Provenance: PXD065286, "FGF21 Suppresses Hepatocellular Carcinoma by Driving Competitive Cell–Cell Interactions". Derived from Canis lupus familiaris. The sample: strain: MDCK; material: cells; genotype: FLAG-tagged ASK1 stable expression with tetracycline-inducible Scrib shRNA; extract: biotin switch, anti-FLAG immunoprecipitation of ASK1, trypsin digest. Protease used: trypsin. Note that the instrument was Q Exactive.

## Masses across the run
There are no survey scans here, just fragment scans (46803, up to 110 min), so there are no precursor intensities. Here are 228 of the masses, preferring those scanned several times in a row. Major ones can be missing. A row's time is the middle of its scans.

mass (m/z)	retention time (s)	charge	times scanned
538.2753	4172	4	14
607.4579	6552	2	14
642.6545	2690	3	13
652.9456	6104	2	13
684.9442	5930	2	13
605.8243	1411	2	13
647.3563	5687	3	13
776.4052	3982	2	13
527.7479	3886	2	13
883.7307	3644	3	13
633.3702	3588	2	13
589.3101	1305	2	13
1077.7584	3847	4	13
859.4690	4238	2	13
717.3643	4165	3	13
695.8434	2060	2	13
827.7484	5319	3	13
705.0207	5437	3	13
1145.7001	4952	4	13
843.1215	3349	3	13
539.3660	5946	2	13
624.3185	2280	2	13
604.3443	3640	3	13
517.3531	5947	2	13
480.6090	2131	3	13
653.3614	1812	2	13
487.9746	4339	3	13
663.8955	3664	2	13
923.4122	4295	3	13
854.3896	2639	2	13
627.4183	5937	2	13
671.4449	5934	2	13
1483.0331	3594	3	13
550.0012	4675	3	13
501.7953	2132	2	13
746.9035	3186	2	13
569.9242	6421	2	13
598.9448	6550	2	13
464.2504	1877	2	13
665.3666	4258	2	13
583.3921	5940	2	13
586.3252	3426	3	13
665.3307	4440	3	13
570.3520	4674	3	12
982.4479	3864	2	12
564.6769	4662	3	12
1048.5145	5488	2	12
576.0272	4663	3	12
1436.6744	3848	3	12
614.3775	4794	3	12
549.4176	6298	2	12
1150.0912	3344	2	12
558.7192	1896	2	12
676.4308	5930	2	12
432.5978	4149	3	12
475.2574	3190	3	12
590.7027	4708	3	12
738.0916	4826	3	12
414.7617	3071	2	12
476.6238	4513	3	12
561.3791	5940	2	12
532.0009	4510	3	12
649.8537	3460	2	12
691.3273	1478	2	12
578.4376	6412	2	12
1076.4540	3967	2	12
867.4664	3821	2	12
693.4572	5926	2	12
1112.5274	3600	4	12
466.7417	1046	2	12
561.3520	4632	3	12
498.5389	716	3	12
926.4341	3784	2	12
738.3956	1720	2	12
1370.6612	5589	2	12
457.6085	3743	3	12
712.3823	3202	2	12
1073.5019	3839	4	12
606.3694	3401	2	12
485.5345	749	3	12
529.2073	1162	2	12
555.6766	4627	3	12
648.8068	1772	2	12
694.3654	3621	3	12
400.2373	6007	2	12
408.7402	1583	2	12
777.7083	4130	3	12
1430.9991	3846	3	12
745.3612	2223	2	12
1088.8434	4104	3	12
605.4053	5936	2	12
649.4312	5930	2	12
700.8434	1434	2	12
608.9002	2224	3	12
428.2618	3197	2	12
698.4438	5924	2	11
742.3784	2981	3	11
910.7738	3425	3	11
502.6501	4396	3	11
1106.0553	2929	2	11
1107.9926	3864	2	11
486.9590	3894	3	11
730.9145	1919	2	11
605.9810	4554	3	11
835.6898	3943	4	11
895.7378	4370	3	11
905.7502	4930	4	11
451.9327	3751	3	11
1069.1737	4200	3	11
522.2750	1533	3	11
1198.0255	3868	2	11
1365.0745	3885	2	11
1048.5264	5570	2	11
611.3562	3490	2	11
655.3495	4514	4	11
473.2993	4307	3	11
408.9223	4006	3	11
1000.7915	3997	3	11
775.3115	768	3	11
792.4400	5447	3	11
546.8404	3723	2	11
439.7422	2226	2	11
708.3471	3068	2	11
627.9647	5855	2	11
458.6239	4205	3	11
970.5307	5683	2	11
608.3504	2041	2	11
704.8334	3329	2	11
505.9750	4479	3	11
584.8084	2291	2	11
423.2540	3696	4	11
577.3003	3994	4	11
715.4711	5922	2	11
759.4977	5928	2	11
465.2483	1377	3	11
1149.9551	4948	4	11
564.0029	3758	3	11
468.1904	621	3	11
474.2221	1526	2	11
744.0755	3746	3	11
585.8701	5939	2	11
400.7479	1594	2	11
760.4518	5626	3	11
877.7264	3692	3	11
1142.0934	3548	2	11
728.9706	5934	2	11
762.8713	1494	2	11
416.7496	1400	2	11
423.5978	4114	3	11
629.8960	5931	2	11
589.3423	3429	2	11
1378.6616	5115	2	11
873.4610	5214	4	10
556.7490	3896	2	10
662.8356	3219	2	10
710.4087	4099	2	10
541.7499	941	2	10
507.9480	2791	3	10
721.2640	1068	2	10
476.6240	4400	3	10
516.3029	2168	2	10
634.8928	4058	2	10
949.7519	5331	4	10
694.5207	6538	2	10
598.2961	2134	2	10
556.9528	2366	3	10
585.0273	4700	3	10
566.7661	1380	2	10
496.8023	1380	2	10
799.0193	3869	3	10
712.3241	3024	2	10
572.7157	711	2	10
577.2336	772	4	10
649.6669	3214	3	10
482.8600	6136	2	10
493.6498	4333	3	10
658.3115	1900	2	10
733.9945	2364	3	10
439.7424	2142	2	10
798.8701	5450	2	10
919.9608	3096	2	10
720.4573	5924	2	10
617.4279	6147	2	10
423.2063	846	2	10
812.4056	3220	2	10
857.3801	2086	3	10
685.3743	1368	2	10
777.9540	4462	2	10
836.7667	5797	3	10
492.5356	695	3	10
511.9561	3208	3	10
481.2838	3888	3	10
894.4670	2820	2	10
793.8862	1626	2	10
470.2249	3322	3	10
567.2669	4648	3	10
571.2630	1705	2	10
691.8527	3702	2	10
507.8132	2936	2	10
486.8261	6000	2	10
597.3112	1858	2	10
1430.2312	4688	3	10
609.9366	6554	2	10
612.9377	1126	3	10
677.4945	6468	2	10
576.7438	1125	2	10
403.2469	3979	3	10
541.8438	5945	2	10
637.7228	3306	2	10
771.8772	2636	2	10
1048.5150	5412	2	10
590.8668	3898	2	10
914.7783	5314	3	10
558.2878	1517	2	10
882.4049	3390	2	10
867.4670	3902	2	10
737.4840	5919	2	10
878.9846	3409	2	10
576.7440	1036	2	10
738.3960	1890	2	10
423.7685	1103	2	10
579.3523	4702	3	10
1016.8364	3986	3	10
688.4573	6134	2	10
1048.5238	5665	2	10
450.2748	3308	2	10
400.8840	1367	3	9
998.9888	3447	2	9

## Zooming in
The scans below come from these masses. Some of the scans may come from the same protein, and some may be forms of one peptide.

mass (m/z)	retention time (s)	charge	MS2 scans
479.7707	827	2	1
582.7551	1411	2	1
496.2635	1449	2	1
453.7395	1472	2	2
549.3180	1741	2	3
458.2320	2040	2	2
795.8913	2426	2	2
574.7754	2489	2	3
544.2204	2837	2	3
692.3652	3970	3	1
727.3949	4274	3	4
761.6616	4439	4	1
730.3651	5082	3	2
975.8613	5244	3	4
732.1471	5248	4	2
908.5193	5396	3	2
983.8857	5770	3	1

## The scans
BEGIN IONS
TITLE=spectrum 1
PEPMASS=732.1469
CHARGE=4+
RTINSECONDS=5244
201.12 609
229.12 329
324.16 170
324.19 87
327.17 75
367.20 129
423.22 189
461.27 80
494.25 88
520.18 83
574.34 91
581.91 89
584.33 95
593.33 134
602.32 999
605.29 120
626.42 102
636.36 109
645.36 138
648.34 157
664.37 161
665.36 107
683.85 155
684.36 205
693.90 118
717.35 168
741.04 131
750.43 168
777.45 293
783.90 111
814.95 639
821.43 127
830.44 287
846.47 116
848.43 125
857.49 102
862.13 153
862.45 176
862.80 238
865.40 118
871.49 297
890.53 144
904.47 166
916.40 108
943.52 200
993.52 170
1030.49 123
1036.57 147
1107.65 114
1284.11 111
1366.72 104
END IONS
Leading candidate: DLLPPEVAVALLEAQAGTGHIIDPATSAR
Estimated probability: 90%
Protein: Plectin (PLEC, A0A8I3MZG2)
Ions assigned:
m/z 602.32: y6
m/z 717.35: y7 +D
m/z 830.44: y8 +I
m/z 943.52: y9 +I
m/z 648.34: y13^2
m/z 1366.72: y14 +A
m/z 683.85: y14^2
m/z 904.47: y18^2
m/z 862.13: y26^3
m/z 229.12: b2 +DL
m/z 665.36: b6
m/z 324.19: b3-H2O
m/z 201.12: a2
m/z 324.16: internal PPE
m/z 423.22: internal PPEV
m/z 593.33: internal PPEVAV
m/z 684.36: y14^2 M+1

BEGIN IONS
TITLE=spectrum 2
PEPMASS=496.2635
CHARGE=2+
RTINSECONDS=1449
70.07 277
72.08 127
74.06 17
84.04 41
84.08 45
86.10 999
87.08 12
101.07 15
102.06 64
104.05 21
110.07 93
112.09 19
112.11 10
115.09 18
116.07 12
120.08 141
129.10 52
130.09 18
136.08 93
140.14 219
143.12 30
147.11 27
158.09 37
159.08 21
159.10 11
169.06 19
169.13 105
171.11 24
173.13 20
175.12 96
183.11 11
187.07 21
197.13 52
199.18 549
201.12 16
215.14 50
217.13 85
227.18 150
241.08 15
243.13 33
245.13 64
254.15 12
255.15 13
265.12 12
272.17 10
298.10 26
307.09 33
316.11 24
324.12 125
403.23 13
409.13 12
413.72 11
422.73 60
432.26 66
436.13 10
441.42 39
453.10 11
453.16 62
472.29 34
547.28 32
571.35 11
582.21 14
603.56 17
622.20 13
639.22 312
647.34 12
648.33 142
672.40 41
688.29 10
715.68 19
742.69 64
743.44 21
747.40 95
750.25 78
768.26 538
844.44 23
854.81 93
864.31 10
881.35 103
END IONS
Leading candidate: FPVTDAVSR
Estimated probability: 99%
Protein: Plectin (PLEC, A0A8I3MZG2)
Ions assigned:
m/z 175.12: y1 +R
m/z 432.26: y4 +AVS
m/z 547.28: y5 +D
m/z 648.33: y6 +T
m/z 747.40: y7 +V
m/z 844.44: y8 +P
m/z 422.73: y8^2
m/z 245.13: b2 +FP
m/z 158.09: y1-NH3
m/z 413.72: y8-H2O^2
m/z 217.13: a2
m/z 70.07: Imm-P
m/z 72.08: Imm-V
m/z 74.06: Imm-T
m/z 112.09: Imm-R-NH3
m/z 120.08: Imm-F

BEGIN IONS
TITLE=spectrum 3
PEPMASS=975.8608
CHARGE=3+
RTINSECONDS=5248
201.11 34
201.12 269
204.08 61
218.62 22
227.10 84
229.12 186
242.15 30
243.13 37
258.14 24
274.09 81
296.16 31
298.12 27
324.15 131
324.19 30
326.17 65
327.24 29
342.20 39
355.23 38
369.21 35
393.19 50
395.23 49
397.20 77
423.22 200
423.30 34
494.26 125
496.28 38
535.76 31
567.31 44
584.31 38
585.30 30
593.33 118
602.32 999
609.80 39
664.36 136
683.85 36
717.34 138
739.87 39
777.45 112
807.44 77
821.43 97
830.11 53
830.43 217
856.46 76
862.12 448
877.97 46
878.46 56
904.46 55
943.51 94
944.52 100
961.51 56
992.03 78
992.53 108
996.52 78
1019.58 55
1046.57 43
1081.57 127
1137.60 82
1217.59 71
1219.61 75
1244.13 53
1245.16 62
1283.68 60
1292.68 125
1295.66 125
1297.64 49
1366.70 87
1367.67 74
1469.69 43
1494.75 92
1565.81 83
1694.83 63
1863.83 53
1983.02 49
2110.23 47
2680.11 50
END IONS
Same neutral mass as scan 1, at another charge and at about the same time. The peaks in common include that scan's y6, y7, y8, y9, y14, y14^2, y18^2 and y26^3.
Leading candidate: DLLPPEVAVALLEAQAGTGHIIDPATSAR
Estimated probability: 99%
Protein: Plectin (PLEC, A0A8I3MZG2)
Ions assigned:
m/z 602.32: y6
m/z 717.34: y7 +D
m/z 830.43: y8 +I
m/z 943.51: y9 +I
m/z 1137.60: y11 +GH
m/z 1295.66: y13 +GT
m/z 1366.70: y14 +A
m/z 683.85: y14^2
m/z 1494.75: y15 +Q
m/z 1694.83: y17 +EA
m/z 904.46: y18^2 +L
m/z 996.52: y20^2 +AL
m/z 1081.57: y22^2 +AV
m/z 1292.68: y26^2
m/z 862.12: y26^3
m/z 229.12: b2 +DL
m/z 992.03: b20^2
m/z 584.31: y6-H2O
m/z 585.30: y6-NH3
m/z 1283.68: y26-H2O^2
m/z 324.19: b3-H2O
m/z 201.12: a2
m/z 227.10: internal PE
m/z 242.15: internal AVA
m/z 243.13: internal LE
m/z 324.15: internal PPE
m/z 326.17: internal PEV
m/z 355.23: internal AVAL
m/z 397.20: internal PEVA
m/z 423.22: internal PPEV
m/z 494.26: internal PPEVA
m/z 496.28: internal PEVAV
m/z 567.31: internal PEVAVA
m/z 593.33: internal PPEVAV
m/z 944.52: y9 M+1
m/z 992.53: b20^2 M+1

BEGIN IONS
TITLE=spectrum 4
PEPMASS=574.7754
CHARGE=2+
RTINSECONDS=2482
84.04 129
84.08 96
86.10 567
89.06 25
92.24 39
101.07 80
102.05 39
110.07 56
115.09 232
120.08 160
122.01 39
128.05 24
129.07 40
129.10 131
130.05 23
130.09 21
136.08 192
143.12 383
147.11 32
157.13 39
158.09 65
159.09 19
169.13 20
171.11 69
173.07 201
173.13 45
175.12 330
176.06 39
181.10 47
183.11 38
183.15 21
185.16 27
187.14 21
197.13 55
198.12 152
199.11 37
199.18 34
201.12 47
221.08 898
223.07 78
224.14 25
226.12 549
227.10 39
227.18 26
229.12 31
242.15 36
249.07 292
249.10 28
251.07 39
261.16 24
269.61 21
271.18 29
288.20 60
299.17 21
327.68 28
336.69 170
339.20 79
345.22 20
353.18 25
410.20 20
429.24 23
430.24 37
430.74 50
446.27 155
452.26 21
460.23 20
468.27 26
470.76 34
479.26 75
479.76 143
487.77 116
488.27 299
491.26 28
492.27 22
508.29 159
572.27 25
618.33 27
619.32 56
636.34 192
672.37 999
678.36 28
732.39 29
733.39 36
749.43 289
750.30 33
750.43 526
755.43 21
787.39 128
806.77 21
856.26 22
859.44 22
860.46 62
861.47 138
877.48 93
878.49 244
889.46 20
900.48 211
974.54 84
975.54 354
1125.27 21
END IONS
Leading candidate: C[+45.9877]VLDPETGLR
Estimated probability: 90%
Protein: Plectin (PLEC, A0A8I3MZG2)
Ions assigned:
m/z 175.12: y1 +R
m/z 288.20: y2 +L
m/z 345.22: y3 +G
m/z 446.27: y4 +T
m/z 672.37: y6 +PE
m/z 336.69: y6^2
m/z 787.39: y7 +D
m/z 900.48: y8 +L
m/z 249.07: b2 +C[+45.9877]V
m/z 158.09: y1-NH3
m/z 271.18: y2-NH3
m/z 429.24: y4-NH3
m/z 327.68: y6-H2O^2
m/z 122.01: a1
m/z 221.08: a2
m/z 84.04: Imm-E-H2O
m/z 86.10: Imm-L/I
m/z 102.05: Imm-E

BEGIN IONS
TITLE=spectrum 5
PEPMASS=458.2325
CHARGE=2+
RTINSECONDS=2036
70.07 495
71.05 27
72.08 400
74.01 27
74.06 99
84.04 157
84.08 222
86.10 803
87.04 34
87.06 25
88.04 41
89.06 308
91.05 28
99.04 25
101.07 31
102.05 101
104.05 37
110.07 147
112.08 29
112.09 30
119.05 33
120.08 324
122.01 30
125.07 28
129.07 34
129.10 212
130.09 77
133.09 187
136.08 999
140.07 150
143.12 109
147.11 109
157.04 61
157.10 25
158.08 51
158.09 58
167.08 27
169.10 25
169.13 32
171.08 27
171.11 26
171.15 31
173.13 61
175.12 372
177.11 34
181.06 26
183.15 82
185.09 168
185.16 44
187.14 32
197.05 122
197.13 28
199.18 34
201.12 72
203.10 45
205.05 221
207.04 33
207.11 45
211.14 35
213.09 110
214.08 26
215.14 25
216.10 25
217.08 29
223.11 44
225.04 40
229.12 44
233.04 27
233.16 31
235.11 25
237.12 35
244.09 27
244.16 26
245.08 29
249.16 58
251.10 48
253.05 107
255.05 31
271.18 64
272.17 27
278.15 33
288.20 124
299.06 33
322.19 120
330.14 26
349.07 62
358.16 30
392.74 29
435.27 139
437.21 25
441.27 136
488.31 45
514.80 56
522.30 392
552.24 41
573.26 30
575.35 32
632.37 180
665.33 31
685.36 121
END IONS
Leading candidate: ETYSFLR
Estimated probability: 95%
Protein: Plectin (PLEC, A0A8I3MZG2)
Ions assigned:
m/z 175.12: y1 +R
m/z 288.20: y2 +L
m/z 435.27: y3 +F
m/z 522.30: y4 +S
m/z 685.36: y5 +Y
m/z 158.09: y1-NH3
m/z 271.18: y2-NH3
m/z 213.09: b2-H2O
m/z 102.05: a1
m/z 203.10: a2
m/z 74.06: Imm-T
m/z 84.04: Imm-E-H2O
m/z 86.10: Imm-L/I
m/z 112.09: Imm-R-NH3
m/z 120.08: Imm-F
m/z 136.08: Imm-Y

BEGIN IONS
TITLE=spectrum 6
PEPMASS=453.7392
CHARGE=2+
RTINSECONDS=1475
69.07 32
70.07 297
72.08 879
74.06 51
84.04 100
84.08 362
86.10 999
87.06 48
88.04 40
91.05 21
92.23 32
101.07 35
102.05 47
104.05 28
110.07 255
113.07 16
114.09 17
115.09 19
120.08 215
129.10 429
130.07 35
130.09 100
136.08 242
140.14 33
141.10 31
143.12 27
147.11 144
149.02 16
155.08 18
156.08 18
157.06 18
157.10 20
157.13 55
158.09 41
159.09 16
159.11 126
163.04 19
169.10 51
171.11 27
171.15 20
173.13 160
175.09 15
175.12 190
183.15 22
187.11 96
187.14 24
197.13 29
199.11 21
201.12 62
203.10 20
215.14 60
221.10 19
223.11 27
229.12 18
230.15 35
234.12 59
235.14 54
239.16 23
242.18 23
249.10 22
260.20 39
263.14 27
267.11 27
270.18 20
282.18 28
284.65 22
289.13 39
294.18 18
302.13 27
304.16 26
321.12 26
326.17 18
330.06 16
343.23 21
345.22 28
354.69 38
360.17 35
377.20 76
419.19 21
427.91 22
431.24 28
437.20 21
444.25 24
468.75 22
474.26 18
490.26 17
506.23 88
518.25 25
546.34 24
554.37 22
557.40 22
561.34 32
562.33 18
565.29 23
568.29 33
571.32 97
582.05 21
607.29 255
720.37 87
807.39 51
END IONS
Leading candidate: VSITEAMR
Estimated probability: 99%
Protein: Plectin (PLEC, A0A8I3MZG2)
Ions assigned:
m/z 175.12: y1 +R
m/z 377.20: y3 +AM
m/z 506.23: y4 +E
m/z 607.29: y5 +T
m/z 720.37: y6 +I
m/z 807.39: y7 +S
m/z 187.11: b2 +VS
m/z 158.09: y1-NH3
m/z 289.13: y2-NH3
m/z 360.17: y3-NH3
m/z 169.10: b2-H2O
m/z 282.18: b3-H2O
m/z 159.11: a2
m/z 173.13: internal SI-CO
m/z 187.14: internal IT-CO
m/z 197.13: internal IT-H2O
m/z 201.12: internal SI
m/z 215.14: internal IT
m/z 302.13: internal TEA
m/z 72.08: Imm-V
m/z 74.06: Imm-T
m/z 84.04: Imm-E-H2O
m/z 86.10: Imm-L/I
m/z 102.05: Imm-E
m/z 104.05: Imm-M

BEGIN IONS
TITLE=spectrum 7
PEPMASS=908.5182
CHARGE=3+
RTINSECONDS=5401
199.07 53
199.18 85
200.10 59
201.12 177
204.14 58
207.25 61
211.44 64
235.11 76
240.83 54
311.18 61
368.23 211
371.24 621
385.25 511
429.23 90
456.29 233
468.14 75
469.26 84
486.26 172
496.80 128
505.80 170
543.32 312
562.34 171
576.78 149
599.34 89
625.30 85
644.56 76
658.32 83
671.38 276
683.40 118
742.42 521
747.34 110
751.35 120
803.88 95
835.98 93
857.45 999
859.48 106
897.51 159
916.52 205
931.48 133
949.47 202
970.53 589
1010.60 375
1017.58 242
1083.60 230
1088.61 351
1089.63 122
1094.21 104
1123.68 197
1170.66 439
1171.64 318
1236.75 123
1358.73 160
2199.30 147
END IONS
Leading candidate: GLLRPSTATLLLEAQAATGFLIDPVR
Estimated probability: 90%
Protein: Plectin (PLEC, A0A8I3MZG2)
Ions assigned:
m/z 371.24: y3 +PVR
m/z 486.26: y4 +D
m/z 599.34: y5 +I
m/z 916.52: y8 +GFL
m/z 1017.58: y9 +T
m/z 1088.61: y10 +A
m/z 1358.73: y13 +AQA
m/z 897.51: b9
m/z 1010.60: b10 +L
m/z 505.80: b10^2
m/z 1123.68: b11 +L
m/z 562.34: b11^2
m/z 1236.75: b12 +L
m/z 683.40: b13^2 +E
m/z 496.80: b10-H2O^2

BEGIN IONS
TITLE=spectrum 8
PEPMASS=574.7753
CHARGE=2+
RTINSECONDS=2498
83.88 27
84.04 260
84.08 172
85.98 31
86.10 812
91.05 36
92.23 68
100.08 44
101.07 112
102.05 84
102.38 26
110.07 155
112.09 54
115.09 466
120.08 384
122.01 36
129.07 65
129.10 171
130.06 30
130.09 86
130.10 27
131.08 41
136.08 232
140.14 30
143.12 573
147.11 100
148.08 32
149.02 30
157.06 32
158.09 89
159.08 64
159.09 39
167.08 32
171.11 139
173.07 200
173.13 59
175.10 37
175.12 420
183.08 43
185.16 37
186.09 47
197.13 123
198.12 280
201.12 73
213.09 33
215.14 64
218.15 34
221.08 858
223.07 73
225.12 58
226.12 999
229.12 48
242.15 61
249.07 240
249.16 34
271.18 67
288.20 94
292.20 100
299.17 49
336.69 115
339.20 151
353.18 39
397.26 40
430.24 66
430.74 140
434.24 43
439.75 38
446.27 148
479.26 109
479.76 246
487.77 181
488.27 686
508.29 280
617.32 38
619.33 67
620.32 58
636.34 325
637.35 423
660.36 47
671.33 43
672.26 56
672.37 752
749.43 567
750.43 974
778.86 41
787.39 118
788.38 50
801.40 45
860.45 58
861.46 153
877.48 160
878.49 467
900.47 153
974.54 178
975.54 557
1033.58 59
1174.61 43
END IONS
The same precursor as scan 4 and at about the same time. Shared peaks include scan 4's b2, y1, y2, y4, y6, y6^2, y7 and y8.
Leading candidate: C[+45.9877]VLDPETGLR
Estimated probability: 90%
Protein: Plectin (PLEC, A0A8I3MZG2)
Ions assigned:
m/z 175.12: y1 +R
m/z 288.20: y2 +L
m/z 446.27: y4 +TG
m/z 672.37: y6 +PE
m/z 336.69: y6^2
m/z 787.39: y7 +D
m/z 900.47: y8 +L
m/z 249.07: b2 +C[+45.9877]V
m/z 158.09: y1-NH3
m/z 271.18: y2-NH3
m/z 122.01: a1
m/z 221.08: a2
m/z 84.04: Imm-E-H2O
m/z 86.10: Imm-L/I
m/z 102.05: Imm-E
m/z 112.09: Imm-R-NH3

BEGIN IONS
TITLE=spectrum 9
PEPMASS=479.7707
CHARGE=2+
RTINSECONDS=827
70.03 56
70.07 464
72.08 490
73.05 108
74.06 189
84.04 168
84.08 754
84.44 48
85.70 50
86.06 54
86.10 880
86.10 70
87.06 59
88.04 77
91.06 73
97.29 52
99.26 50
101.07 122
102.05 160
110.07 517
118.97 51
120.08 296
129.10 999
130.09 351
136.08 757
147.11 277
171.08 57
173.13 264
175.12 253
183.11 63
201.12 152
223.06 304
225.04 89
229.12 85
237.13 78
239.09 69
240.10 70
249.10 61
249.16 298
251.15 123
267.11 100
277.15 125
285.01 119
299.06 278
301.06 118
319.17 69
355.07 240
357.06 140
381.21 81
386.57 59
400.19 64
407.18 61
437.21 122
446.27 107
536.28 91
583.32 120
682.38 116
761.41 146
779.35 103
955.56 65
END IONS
Leading candidate: LYVHEAVK
Estimated probability: 70%
Protein: Plectin (PLEC, A0A8I3MZG2), if the peptide is right
Ions assigned:
m/z 147.11: y1 +K
m/z 583.32: y5
m/z 682.38: y6 +V
m/z 277.15: b2 +LY
m/z 129.10: y1-H2O
m/z 130.09: y1-NH3
m/z 249.16: a2
m/z 400.19: internal YVH
m/z 437.21: internal VHEA
m/z 72.08: Imm-V
m/z 84.04: Imm-E-H2O
m/z 84.08: Imm-K-NH3
m/z 86.10: Imm-L/I
m/z 102.05: Imm-E
m/z 110.07: Imm-H
m/z 136.08: Imm-Y

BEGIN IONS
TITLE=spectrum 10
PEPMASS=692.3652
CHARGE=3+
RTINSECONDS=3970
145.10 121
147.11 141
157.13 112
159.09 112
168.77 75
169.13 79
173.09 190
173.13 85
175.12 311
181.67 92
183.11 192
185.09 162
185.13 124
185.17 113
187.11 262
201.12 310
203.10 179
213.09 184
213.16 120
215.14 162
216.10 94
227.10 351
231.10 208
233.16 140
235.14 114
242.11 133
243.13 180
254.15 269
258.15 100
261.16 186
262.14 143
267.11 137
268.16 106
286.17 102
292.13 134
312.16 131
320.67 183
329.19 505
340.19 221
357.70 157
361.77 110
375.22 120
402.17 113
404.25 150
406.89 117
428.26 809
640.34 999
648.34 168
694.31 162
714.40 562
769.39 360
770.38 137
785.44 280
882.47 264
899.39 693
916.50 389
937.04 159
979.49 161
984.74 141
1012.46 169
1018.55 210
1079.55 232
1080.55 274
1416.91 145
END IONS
Leading candidate: FLEAQYLTGGLIEPDVPGR
Estimated probability: 90%
Protein: Plectin (PLEC, A0A8I3MZG2)
Ions assigned:
m/z 175.12: y1 +R
m/z 329.19: y3 +PG
m/z 428.26: y4 +V
m/z 640.34: y6 +PD
m/z 320.67: y6^2
m/z 769.39: y7 +E
m/z 882.47: y8 +I
m/z 261.16: b2 +FL
m/z 1080.55: b10
m/z 312.16: y3-NH3
m/z 233.16: a2
m/z 216.10: internal TGG
m/z 254.15: internal VPG
m/z 340.19: internal IEP

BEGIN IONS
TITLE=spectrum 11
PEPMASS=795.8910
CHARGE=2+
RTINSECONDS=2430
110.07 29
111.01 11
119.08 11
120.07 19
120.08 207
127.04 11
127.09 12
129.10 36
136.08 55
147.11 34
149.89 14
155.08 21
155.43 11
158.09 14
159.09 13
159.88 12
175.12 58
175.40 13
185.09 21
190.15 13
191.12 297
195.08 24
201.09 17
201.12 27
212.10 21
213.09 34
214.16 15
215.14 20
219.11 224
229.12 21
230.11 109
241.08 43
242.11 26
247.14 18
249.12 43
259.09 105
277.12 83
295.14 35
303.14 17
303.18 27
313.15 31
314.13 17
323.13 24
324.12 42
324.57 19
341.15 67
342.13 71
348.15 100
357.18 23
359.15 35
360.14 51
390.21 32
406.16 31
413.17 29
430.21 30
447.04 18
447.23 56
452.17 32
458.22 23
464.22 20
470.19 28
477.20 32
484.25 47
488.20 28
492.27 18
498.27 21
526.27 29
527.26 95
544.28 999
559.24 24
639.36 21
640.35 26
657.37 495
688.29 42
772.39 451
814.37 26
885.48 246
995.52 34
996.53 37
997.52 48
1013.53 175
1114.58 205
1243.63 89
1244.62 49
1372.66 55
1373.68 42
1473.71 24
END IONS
Leading candidate: AFEETQIDIPGSAGR
Estimated probability: 99%
Protein: Plectin (PLEC, A0A8I3MZG2)
Ions assigned:
m/z 175.12: y1 +R
m/z 303.18: y3 +AG
m/z 390.21: y4 +S
m/z 447.23: y5 +G
m/z 544.28: y6 +P
m/z 657.37: y7 +I
m/z 772.39: y8 +D
m/z 885.48: y9 +I
m/z 1013.53: y10 +Q
m/z 1114.58: y11 +T
m/z 1243.63: y12 +E
m/z 1372.66: y13 +E
m/z 219.11: b2 +AF
m/z 348.15: b3 +E
m/z 477.20: b4 +E
m/z 158.09: y1-NH3
m/z 430.21: y5-NH3
m/z 526.27: y6-H2O
m/z 527.26: y6-NH3
m/z 639.36: y7-H2O
m/z 995.52: y10-H2O
m/z 498.27: y10-H2O^2
m/z 688.29: b6-H2O
m/z 191.12: a2
m/z 127.09: internal PG-CO
m/z 155.08: internal PG
m/z 201.12: internal ID-CO
m/z 212.10: internal TQ-H2O
m/z 229.12: internal ID
m/z 230.11: internal TQ
m/z 241.08: internal EE-H2O
m/z 242.11: internal PGS
m/z 249.12: internal FE-CO
m/z 259.09: internal EE
m/z 277.12: internal FE
m/z 313.15: internal PGSA
m/z 341.15: internal ETQ-H2O
m/z 342.13: internal EET-H2O
m/z 357.18: internal QID
m/z 359.15: internal ETQ
m/z 360.14: internal EET
m/z 406.16: internal FEE
m/z 458.22: internal TQID
m/z 488.20: internal EETQ
m/z 120.08: Imm-F

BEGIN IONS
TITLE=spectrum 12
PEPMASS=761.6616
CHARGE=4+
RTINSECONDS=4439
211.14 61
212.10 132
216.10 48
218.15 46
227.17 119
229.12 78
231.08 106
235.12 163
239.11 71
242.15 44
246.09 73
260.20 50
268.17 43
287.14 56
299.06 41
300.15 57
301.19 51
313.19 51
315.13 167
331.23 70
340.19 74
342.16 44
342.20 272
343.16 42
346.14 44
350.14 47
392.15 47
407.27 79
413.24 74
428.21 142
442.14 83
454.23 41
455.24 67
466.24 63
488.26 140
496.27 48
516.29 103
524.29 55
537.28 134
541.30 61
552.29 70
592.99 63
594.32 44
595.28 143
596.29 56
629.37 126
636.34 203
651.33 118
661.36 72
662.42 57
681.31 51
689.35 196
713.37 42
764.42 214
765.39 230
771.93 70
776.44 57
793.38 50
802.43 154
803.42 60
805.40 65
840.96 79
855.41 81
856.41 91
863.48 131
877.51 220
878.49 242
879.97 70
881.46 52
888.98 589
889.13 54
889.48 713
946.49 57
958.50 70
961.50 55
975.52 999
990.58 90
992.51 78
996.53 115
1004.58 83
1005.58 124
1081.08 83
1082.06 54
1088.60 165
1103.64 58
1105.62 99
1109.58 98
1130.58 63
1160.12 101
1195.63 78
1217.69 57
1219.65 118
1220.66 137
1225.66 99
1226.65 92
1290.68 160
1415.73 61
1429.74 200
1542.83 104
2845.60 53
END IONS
Leading candidate: LLDAQLATGGIVDPHLGFHLPLEVAYQR
Estimated probability: 99%
Protein: Plectin (PLEC, A0A8I3MZG2)
Ions assigned:
m/z 466.24: y3 +YQR
m/z 537.28: y4 +A
m/z 636.34: y5 +V
m/z 765.39: y6 +E
m/z 975.52: y8 +PL
m/z 488.26: y8^2
m/z 1088.60: y9 +L
m/z 1225.66: y10 +H
m/z 1429.74: y12 +GF
m/z 1542.83: y13 +L
m/z 771.93: y13^2
m/z 888.98: y15^2 +PH
m/z 592.99: y15^3
m/z 946.49: y16^2 +D
m/z 1081.08: y19^2 +GIV
m/z 1109.58: y20^2 +G
m/z 1160.12: y21^2 +T
m/z 1195.63: y22^2 +A
m/z 227.17: b2 +LL
m/z 342.20: b3 +D
m/z 413.24: b4 +A
m/z 541.30: b5 +Q
m/z 803.42: b23^3
m/z 958.50: y8-NH3
m/z 879.97: y15-H2O^2
m/z 216.10: internal TGG
m/z 287.14: internal ATGG
m/z 300.15: internal LDA
m/z 313.19: internal AQL
m/z 315.13: internal DAQ
m/z 340.19: internal PLE
m/z 350.14: internal DPH
m/z 428.21: internal LDAQ
m/z 455.24: internal HLGF
m/z 552.29: internal PHLGF
m/z 689.35: internal PHLGFH
m/z 889.48: y15^2 M+1

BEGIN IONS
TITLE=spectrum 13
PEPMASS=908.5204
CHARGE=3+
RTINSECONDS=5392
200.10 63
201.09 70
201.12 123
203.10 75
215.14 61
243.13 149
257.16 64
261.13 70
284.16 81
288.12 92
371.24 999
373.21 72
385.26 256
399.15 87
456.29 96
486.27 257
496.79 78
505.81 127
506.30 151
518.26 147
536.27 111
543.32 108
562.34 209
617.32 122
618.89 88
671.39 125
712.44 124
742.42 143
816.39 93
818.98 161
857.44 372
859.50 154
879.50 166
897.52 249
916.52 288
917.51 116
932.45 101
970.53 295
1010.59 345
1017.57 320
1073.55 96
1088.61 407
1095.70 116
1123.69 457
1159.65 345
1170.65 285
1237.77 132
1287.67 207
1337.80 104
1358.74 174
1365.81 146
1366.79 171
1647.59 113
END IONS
The same precursor as scan 7 and at about the same time. Shared peaks include that scan's b11, b11^2, y3, y4, y8, y9, y10 and y13.
Leading candidate: GLLRPSTATLLLEAQAATGFLIDPVR
Estimated probability: 99%
Protein: Plectin (PLEC, A0A8I3MZG2)
Ions assigned:
m/z 371.24: y3 +PVR
m/z 486.27: y4 +D
m/z 712.44: y6 +LI
m/z 859.50: y7 +F
m/z 916.52: y8 +G
m/z 1017.57: y9 +T
m/z 1088.61: y10 +A
m/z 1159.65: y11 +A
m/z 1358.74: y13 +AQ
m/z 897.52: b9
m/z 1010.59: b10 +L
m/z 505.81: b10^2
m/z 1123.69: b11 +L
m/z 562.34: b11^2
m/z 618.89: b12^2 +L
m/z 1365.81: b13 +E
m/z 257.16: y2-NH3
m/z 879.50: b9-H2O
m/z 496.79: b10-H2O^2
m/z 200.10: internal AQ
m/z 201.09: internal EA
m/z 215.14: internal TL
m/z 243.13: internal LE
m/z 506.30: b10^2 M+1

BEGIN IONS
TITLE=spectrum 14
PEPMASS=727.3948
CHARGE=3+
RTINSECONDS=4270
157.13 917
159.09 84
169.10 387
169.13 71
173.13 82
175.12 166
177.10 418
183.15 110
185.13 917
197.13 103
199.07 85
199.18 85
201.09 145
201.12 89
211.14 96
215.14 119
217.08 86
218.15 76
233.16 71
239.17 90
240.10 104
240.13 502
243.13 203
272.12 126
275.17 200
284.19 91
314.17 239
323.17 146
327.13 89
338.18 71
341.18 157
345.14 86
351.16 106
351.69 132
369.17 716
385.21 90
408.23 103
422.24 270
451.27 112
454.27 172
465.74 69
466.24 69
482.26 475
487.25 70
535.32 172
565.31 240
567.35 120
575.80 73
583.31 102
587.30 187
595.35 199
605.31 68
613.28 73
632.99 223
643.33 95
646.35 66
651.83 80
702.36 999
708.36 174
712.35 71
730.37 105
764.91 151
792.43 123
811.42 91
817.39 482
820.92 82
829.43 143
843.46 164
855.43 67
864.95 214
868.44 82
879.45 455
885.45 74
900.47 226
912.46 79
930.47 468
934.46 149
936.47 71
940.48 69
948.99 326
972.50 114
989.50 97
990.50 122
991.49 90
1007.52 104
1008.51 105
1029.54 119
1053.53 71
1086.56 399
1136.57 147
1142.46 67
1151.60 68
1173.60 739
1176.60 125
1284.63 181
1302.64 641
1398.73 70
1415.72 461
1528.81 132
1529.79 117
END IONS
Leading candidate: ALVPAAELLESGVIDHNLYR
Estimated probability: 99%
Protein: Plectin (PLEC, A0A8I3MZG2)
Ions assigned:
m/z 175.12: y1 +R
m/z 338.18: y2 +Y
m/z 451.27: y3 +L
m/z 565.31: y4 +N
m/z 702.36: y5 +H
m/z 351.69: y5^2
m/z 817.39: y6 +D
m/z 930.47: y7 +I
m/z 465.74: y7^2
m/z 1029.54: y8 +V
m/z 1086.56: y9 +G
m/z 1173.60: y10 +S
m/z 587.30: y10^2
m/z 1302.64: y11 +E
m/z 651.83: y11^2
m/z 1415.72: y12 +L
m/z 708.36: y12^2
m/z 1528.81: y13 +L
m/z 764.91: y13^2
m/z 829.43: y14^2 +E
m/z 864.95: y15^2 +A
m/z 900.47: y16^2 +A
m/z 948.99: y17^2 +P
m/z 632.99: y17^3
m/z 185.13: b2 +AL
m/z 284.19: b3 +V
m/z 912.46: y7-H2O
m/z 1284.63: y11-H2O
m/z 940.48: y17-NH3^2
m/z 157.13: a2
m/z 169.10: internal PA
m/z 169.13: internal VP-CO
m/z 197.13: internal VP
m/z 199.07: internal ES-H2O
m/z 201.09: internal AE
m/z 215.14: internal EL-CO
m/z 217.08: internal ES
m/z 240.13: internal PAA
m/z 243.13: internal EL
m/z 272.12: internal AAE
m/z 314.17: internal AEL
m/z 369.17: internal PAAE
m/z 385.21: internal AAEL
m/z 482.26: internal PAAEL
m/z 595.35: internal PAAELL
m/z 466.24: y7^2 M+1

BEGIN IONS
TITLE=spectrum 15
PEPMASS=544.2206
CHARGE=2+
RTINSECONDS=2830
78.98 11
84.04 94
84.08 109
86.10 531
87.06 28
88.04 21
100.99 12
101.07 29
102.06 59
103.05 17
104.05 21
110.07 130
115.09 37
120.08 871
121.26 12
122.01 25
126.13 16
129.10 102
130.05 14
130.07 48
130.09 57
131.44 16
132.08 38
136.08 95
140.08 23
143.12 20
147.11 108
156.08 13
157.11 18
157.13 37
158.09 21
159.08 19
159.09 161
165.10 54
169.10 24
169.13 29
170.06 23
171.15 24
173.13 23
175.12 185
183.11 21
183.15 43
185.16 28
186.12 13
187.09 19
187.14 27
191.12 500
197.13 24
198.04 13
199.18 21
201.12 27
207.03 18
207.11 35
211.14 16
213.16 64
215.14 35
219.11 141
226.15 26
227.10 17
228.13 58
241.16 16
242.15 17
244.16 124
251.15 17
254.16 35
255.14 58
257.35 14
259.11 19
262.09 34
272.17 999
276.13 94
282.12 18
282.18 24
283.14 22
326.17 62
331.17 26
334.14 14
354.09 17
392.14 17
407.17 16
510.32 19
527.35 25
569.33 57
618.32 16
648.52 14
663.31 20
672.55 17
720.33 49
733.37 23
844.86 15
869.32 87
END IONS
Leading candidate: AFC[+45.9877]GFEDPR
Estimated probability: 90%
Protein: Plectin (PLEC, A0A8I3MZG2)
Ions assigned:
m/z 175.12: y1 +R
m/z 272.17: y2 +P
m/z 663.31: y5 +FED
m/z 720.33: y6 +G
m/z 869.32: y7 +C[+45.9877]
m/z 219.11: b2 +AF
m/z 157.11: y1-H2O
m/z 158.09: y1-NH3
m/z 254.16: y2-H2O
m/z 255.14: y2-NH3
m/z 191.12: a2
m/z 207.03: internal C[+45.9877]G
m/z 354.09: internal FC[+45.9877]G
m/z 84.04: Imm-E-H2O
m/z 88.04: Imm-D
m/z 102.06: Imm-E
m/z 120.08: Imm-F

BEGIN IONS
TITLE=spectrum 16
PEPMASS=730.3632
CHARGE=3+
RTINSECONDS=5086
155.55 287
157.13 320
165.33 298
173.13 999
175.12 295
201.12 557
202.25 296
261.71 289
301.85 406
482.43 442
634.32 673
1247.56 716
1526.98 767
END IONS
Leading candidate: TVTVWELLSSEYFTTEQR
Estimated probability: 60%
Protein: Plectin (PLEC, A0A8I3MZG2), if the peptide is right
Ions assigned:
m/z 175.12: y1 +R
m/z 634.32: y5
m/z 1247.56: y10
m/z 201.12: b2 +TV
m/z 173.13: a2

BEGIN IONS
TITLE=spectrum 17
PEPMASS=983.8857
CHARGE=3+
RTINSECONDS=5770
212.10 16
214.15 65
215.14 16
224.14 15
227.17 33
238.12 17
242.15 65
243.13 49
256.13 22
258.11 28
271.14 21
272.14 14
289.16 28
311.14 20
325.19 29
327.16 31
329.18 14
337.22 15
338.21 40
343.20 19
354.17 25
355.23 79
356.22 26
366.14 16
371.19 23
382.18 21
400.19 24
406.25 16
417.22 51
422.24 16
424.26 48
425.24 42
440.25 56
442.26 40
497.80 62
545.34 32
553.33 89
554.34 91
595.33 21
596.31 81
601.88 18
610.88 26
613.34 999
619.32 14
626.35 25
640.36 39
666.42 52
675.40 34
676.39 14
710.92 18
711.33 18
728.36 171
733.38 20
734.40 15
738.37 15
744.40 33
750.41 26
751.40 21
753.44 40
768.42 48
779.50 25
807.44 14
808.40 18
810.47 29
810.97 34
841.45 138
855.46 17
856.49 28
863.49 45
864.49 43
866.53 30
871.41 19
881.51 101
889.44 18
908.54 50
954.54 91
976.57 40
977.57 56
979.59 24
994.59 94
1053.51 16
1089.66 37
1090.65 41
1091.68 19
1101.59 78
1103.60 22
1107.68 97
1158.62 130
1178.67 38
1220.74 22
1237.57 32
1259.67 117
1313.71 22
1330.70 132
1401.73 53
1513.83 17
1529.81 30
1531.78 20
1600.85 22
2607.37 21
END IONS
Leading candidate: QLLSPGTALILLEAQAATGFLLDPVQNR
Estimated probability: 99%
Protein: Plectin (PLEC, A0A8I3MZG2)
Ions assigned:
m/z 289.16: y2 +NR
m/z 417.22: y3 +Q
m/z 613.34: y5 +PV
m/z 728.36: y6 +D
m/z 841.45: y7 +L
m/z 954.54: y8 +L
m/z 1101.59: y9 +F
m/z 1158.62: y10 +G
m/z 1259.67: y11 +T
m/z 1330.70: y12 +A
m/z 1401.73: y13 +A
m/z 1529.81: y14 +Q
m/z 1600.85: y15 +A
m/z 242.15: b2 +QL
m/z 355.23: b3 +L
m/z 442.26: b4 +S
m/z 768.42: b8
m/z 881.51: b9 +L
m/z 994.59: b10 +I
m/z 1107.68: b11 +L
m/z 1220.74: b12 +L
m/z 272.14: y2-NH3
m/z 400.19: y3-NH3
m/z 596.31: y5-NH3
m/z 224.14: b2-H2O
m/z 337.22: b3-H2O
m/z 338.21: b3-NH3
m/z 424.26: b4-H2O
m/z 425.24: b4-NH3
m/z 750.41: b8-H2O
m/z 751.40: b8-NH3
m/z 863.49: b9-H2O
m/z 864.49: b9-NH3
m/z 976.57: b10-H2O
m/z 977.57: b10-NH3
m/z 1089.66: b11-H2O
m/z 1090.65: b11-NH3
m/z 214.15: a2
m/z 215.14: internal LE-CO
m/z 227.17: internal LL
m/z 238.12: internal PGT-H2O
m/z 243.13: internal LE
m/z 256.13: internal PGT
m/z 271.14: internal AQA
m/z 325.19: internal PVQ
m/z 327.16: internal PGTA
m/z 343.20: internal GTAL
m/z 356.22: internal LLE
m/z 440.25: internal PGTAL
m/z 553.33: internal PGTALI

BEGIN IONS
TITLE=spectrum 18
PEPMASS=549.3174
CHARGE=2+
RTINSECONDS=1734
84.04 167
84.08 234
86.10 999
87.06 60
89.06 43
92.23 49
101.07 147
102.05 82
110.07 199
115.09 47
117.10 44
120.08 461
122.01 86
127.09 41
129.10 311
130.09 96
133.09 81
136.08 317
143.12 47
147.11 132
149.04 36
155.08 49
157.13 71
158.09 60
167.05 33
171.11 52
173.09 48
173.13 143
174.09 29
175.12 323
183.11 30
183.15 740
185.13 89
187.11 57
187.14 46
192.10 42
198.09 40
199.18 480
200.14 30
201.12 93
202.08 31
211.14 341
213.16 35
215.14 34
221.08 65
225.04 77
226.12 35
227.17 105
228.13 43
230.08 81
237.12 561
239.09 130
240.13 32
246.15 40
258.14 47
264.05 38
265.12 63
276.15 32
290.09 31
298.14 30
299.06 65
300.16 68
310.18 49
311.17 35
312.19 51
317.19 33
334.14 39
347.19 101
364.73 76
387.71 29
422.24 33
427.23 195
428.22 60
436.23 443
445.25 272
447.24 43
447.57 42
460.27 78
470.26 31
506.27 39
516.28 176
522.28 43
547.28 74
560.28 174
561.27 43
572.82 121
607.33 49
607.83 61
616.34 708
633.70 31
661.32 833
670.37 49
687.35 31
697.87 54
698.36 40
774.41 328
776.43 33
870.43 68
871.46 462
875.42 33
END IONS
Leading candidate: LLPLTDQAAR
Estimated probability: 99%
Protein: Plectin (PLEC, A0A8I3MZG2)
Ions assigned:
m/z 175.12: y1 +R
m/z 246.15: y2 +A
m/z 317.19: y3 +A
m/z 445.25: y4 +Q
m/z 560.28: y5 +D
m/z 661.32: y6 +T
m/z 774.41: y7 +L
m/z 387.71: y7^2
m/z 871.46: y8 +P
m/z 436.23: y8^2
m/z 227.17: b2 +LL
m/z 158.09: y1-NH3
m/z 428.22: y4-NH3
m/z 427.23: y8-H2O^2
m/z 199.18: a2
m/z 312.19: internal PLT
m/z 84.04: Imm-Q-NH3
m/z 86.10: Imm-L/I
m/z 101.07: Imm-Q

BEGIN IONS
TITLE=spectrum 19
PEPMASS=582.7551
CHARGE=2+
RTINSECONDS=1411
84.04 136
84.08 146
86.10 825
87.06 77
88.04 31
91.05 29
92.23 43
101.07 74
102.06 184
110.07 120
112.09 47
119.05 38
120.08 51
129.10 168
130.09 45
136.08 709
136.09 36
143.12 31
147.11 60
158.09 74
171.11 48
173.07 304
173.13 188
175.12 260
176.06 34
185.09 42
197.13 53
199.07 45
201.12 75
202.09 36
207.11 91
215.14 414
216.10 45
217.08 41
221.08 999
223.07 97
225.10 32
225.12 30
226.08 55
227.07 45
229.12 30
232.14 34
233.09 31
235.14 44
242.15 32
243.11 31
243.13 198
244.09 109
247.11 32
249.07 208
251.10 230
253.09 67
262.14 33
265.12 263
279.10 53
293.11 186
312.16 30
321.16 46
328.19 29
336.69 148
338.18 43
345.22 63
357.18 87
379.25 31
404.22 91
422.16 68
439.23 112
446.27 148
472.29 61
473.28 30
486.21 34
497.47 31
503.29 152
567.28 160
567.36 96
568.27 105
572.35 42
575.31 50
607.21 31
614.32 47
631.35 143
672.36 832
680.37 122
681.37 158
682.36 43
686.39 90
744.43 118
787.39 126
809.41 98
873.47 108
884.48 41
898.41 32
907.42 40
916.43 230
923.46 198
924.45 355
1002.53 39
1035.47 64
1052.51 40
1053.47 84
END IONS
Leading candidate: C[+45.9877]VEDPETGLR
Estimated probability: 90%
Protein: Plectin (PLEC, A0A8I3MZG2)
Ions assigned:
m/z 175.12: y1 +R
m/z 345.22: y3 +GL
m/z 446.27: y4 +T
m/z 575.31: y5 +E
m/z 672.36: y6 +P
m/z 336.69: y6^2
m/z 787.39: y7 +D
m/z 916.43: y8 +E
m/z 249.07: b2 +C[+45.9877]V
m/z 158.09: y1-NH3
m/z 328.19: y3-NH3
m/z 221.08: a2
m/z 84.04: Imm-E-H2O
m/z 86.10: Imm-L/I
m/z 88.04: Imm-D
m/z 102.06: Imm-E
m/z 112.09: Imm-R-NH3
Likely co-fragmented peptide: YEELQVTAGR (2+, m/z 583.29): y2 232.14, b2 293.11, y4 404.22, b3 422.16, y5 503.29, y6 631.35, y7 744.43, y8 873.47

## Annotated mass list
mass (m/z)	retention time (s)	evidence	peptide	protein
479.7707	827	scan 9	LYVHEAVK (uncertain)	PLEC, if the peptide is right
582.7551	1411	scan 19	C[+45.9877]VEDPETGLR	PLEC
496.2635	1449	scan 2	FPVTDAVSR	PLEC
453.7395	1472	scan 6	VSITEAMR	PLEC
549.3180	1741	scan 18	LLPLTDQAAR	PLEC
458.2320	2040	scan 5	ETYSFLR	PLEC
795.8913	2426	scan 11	AFEETQIDIPGSAGR	PLEC
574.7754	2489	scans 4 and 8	C[+45.9877]VLDPETGLR	PLEC
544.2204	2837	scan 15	AFC[+45.9877]GFEDPR	PLEC
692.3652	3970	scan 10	FLEAQYLTGGLIEPDVPGR	PLEC
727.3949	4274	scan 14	ALVPAAELLESGVIDHNLYR	PLEC
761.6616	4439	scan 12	LLDAQLATGGIVDPHLGFHLPLEVAYQR	PLEC
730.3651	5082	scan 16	TVTVWELLSSEYFTTEQR (uncertain)	PLEC, if the peptide is right
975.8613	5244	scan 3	DLLPPEVAVALLEAQAGTGHIIDPATSAR	PLEC
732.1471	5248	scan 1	DLLPPEVAVALLEAQAGTGHIIDPATSAR	PLEC
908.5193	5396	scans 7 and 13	GLLRPSTATLLLEAQAATGFLIDPVR	PLEC
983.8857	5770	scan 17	QLLSPGTALILLEAQAATGFLLDPVQNR	PLEC

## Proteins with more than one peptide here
- Scans 1, 2, 3, 4, 5, 6, 7, 8, 10, 11, 12, 13, 14, 15, 17, 18 and 19: 14 peptides of Plectin (PLEC, A0A8I3MZG2). These scans cover residues 2836-2863, 2988-3007, 3096-3115, 3164-3192, 3495-3520, 3647-3656, 3683-3697, 3778-3784, 3916-3943, 4409-4416, 4447-4455, 4472-4480 and 4504-4522 of its 4664 residues. Scans 9 and 16 may belong here too.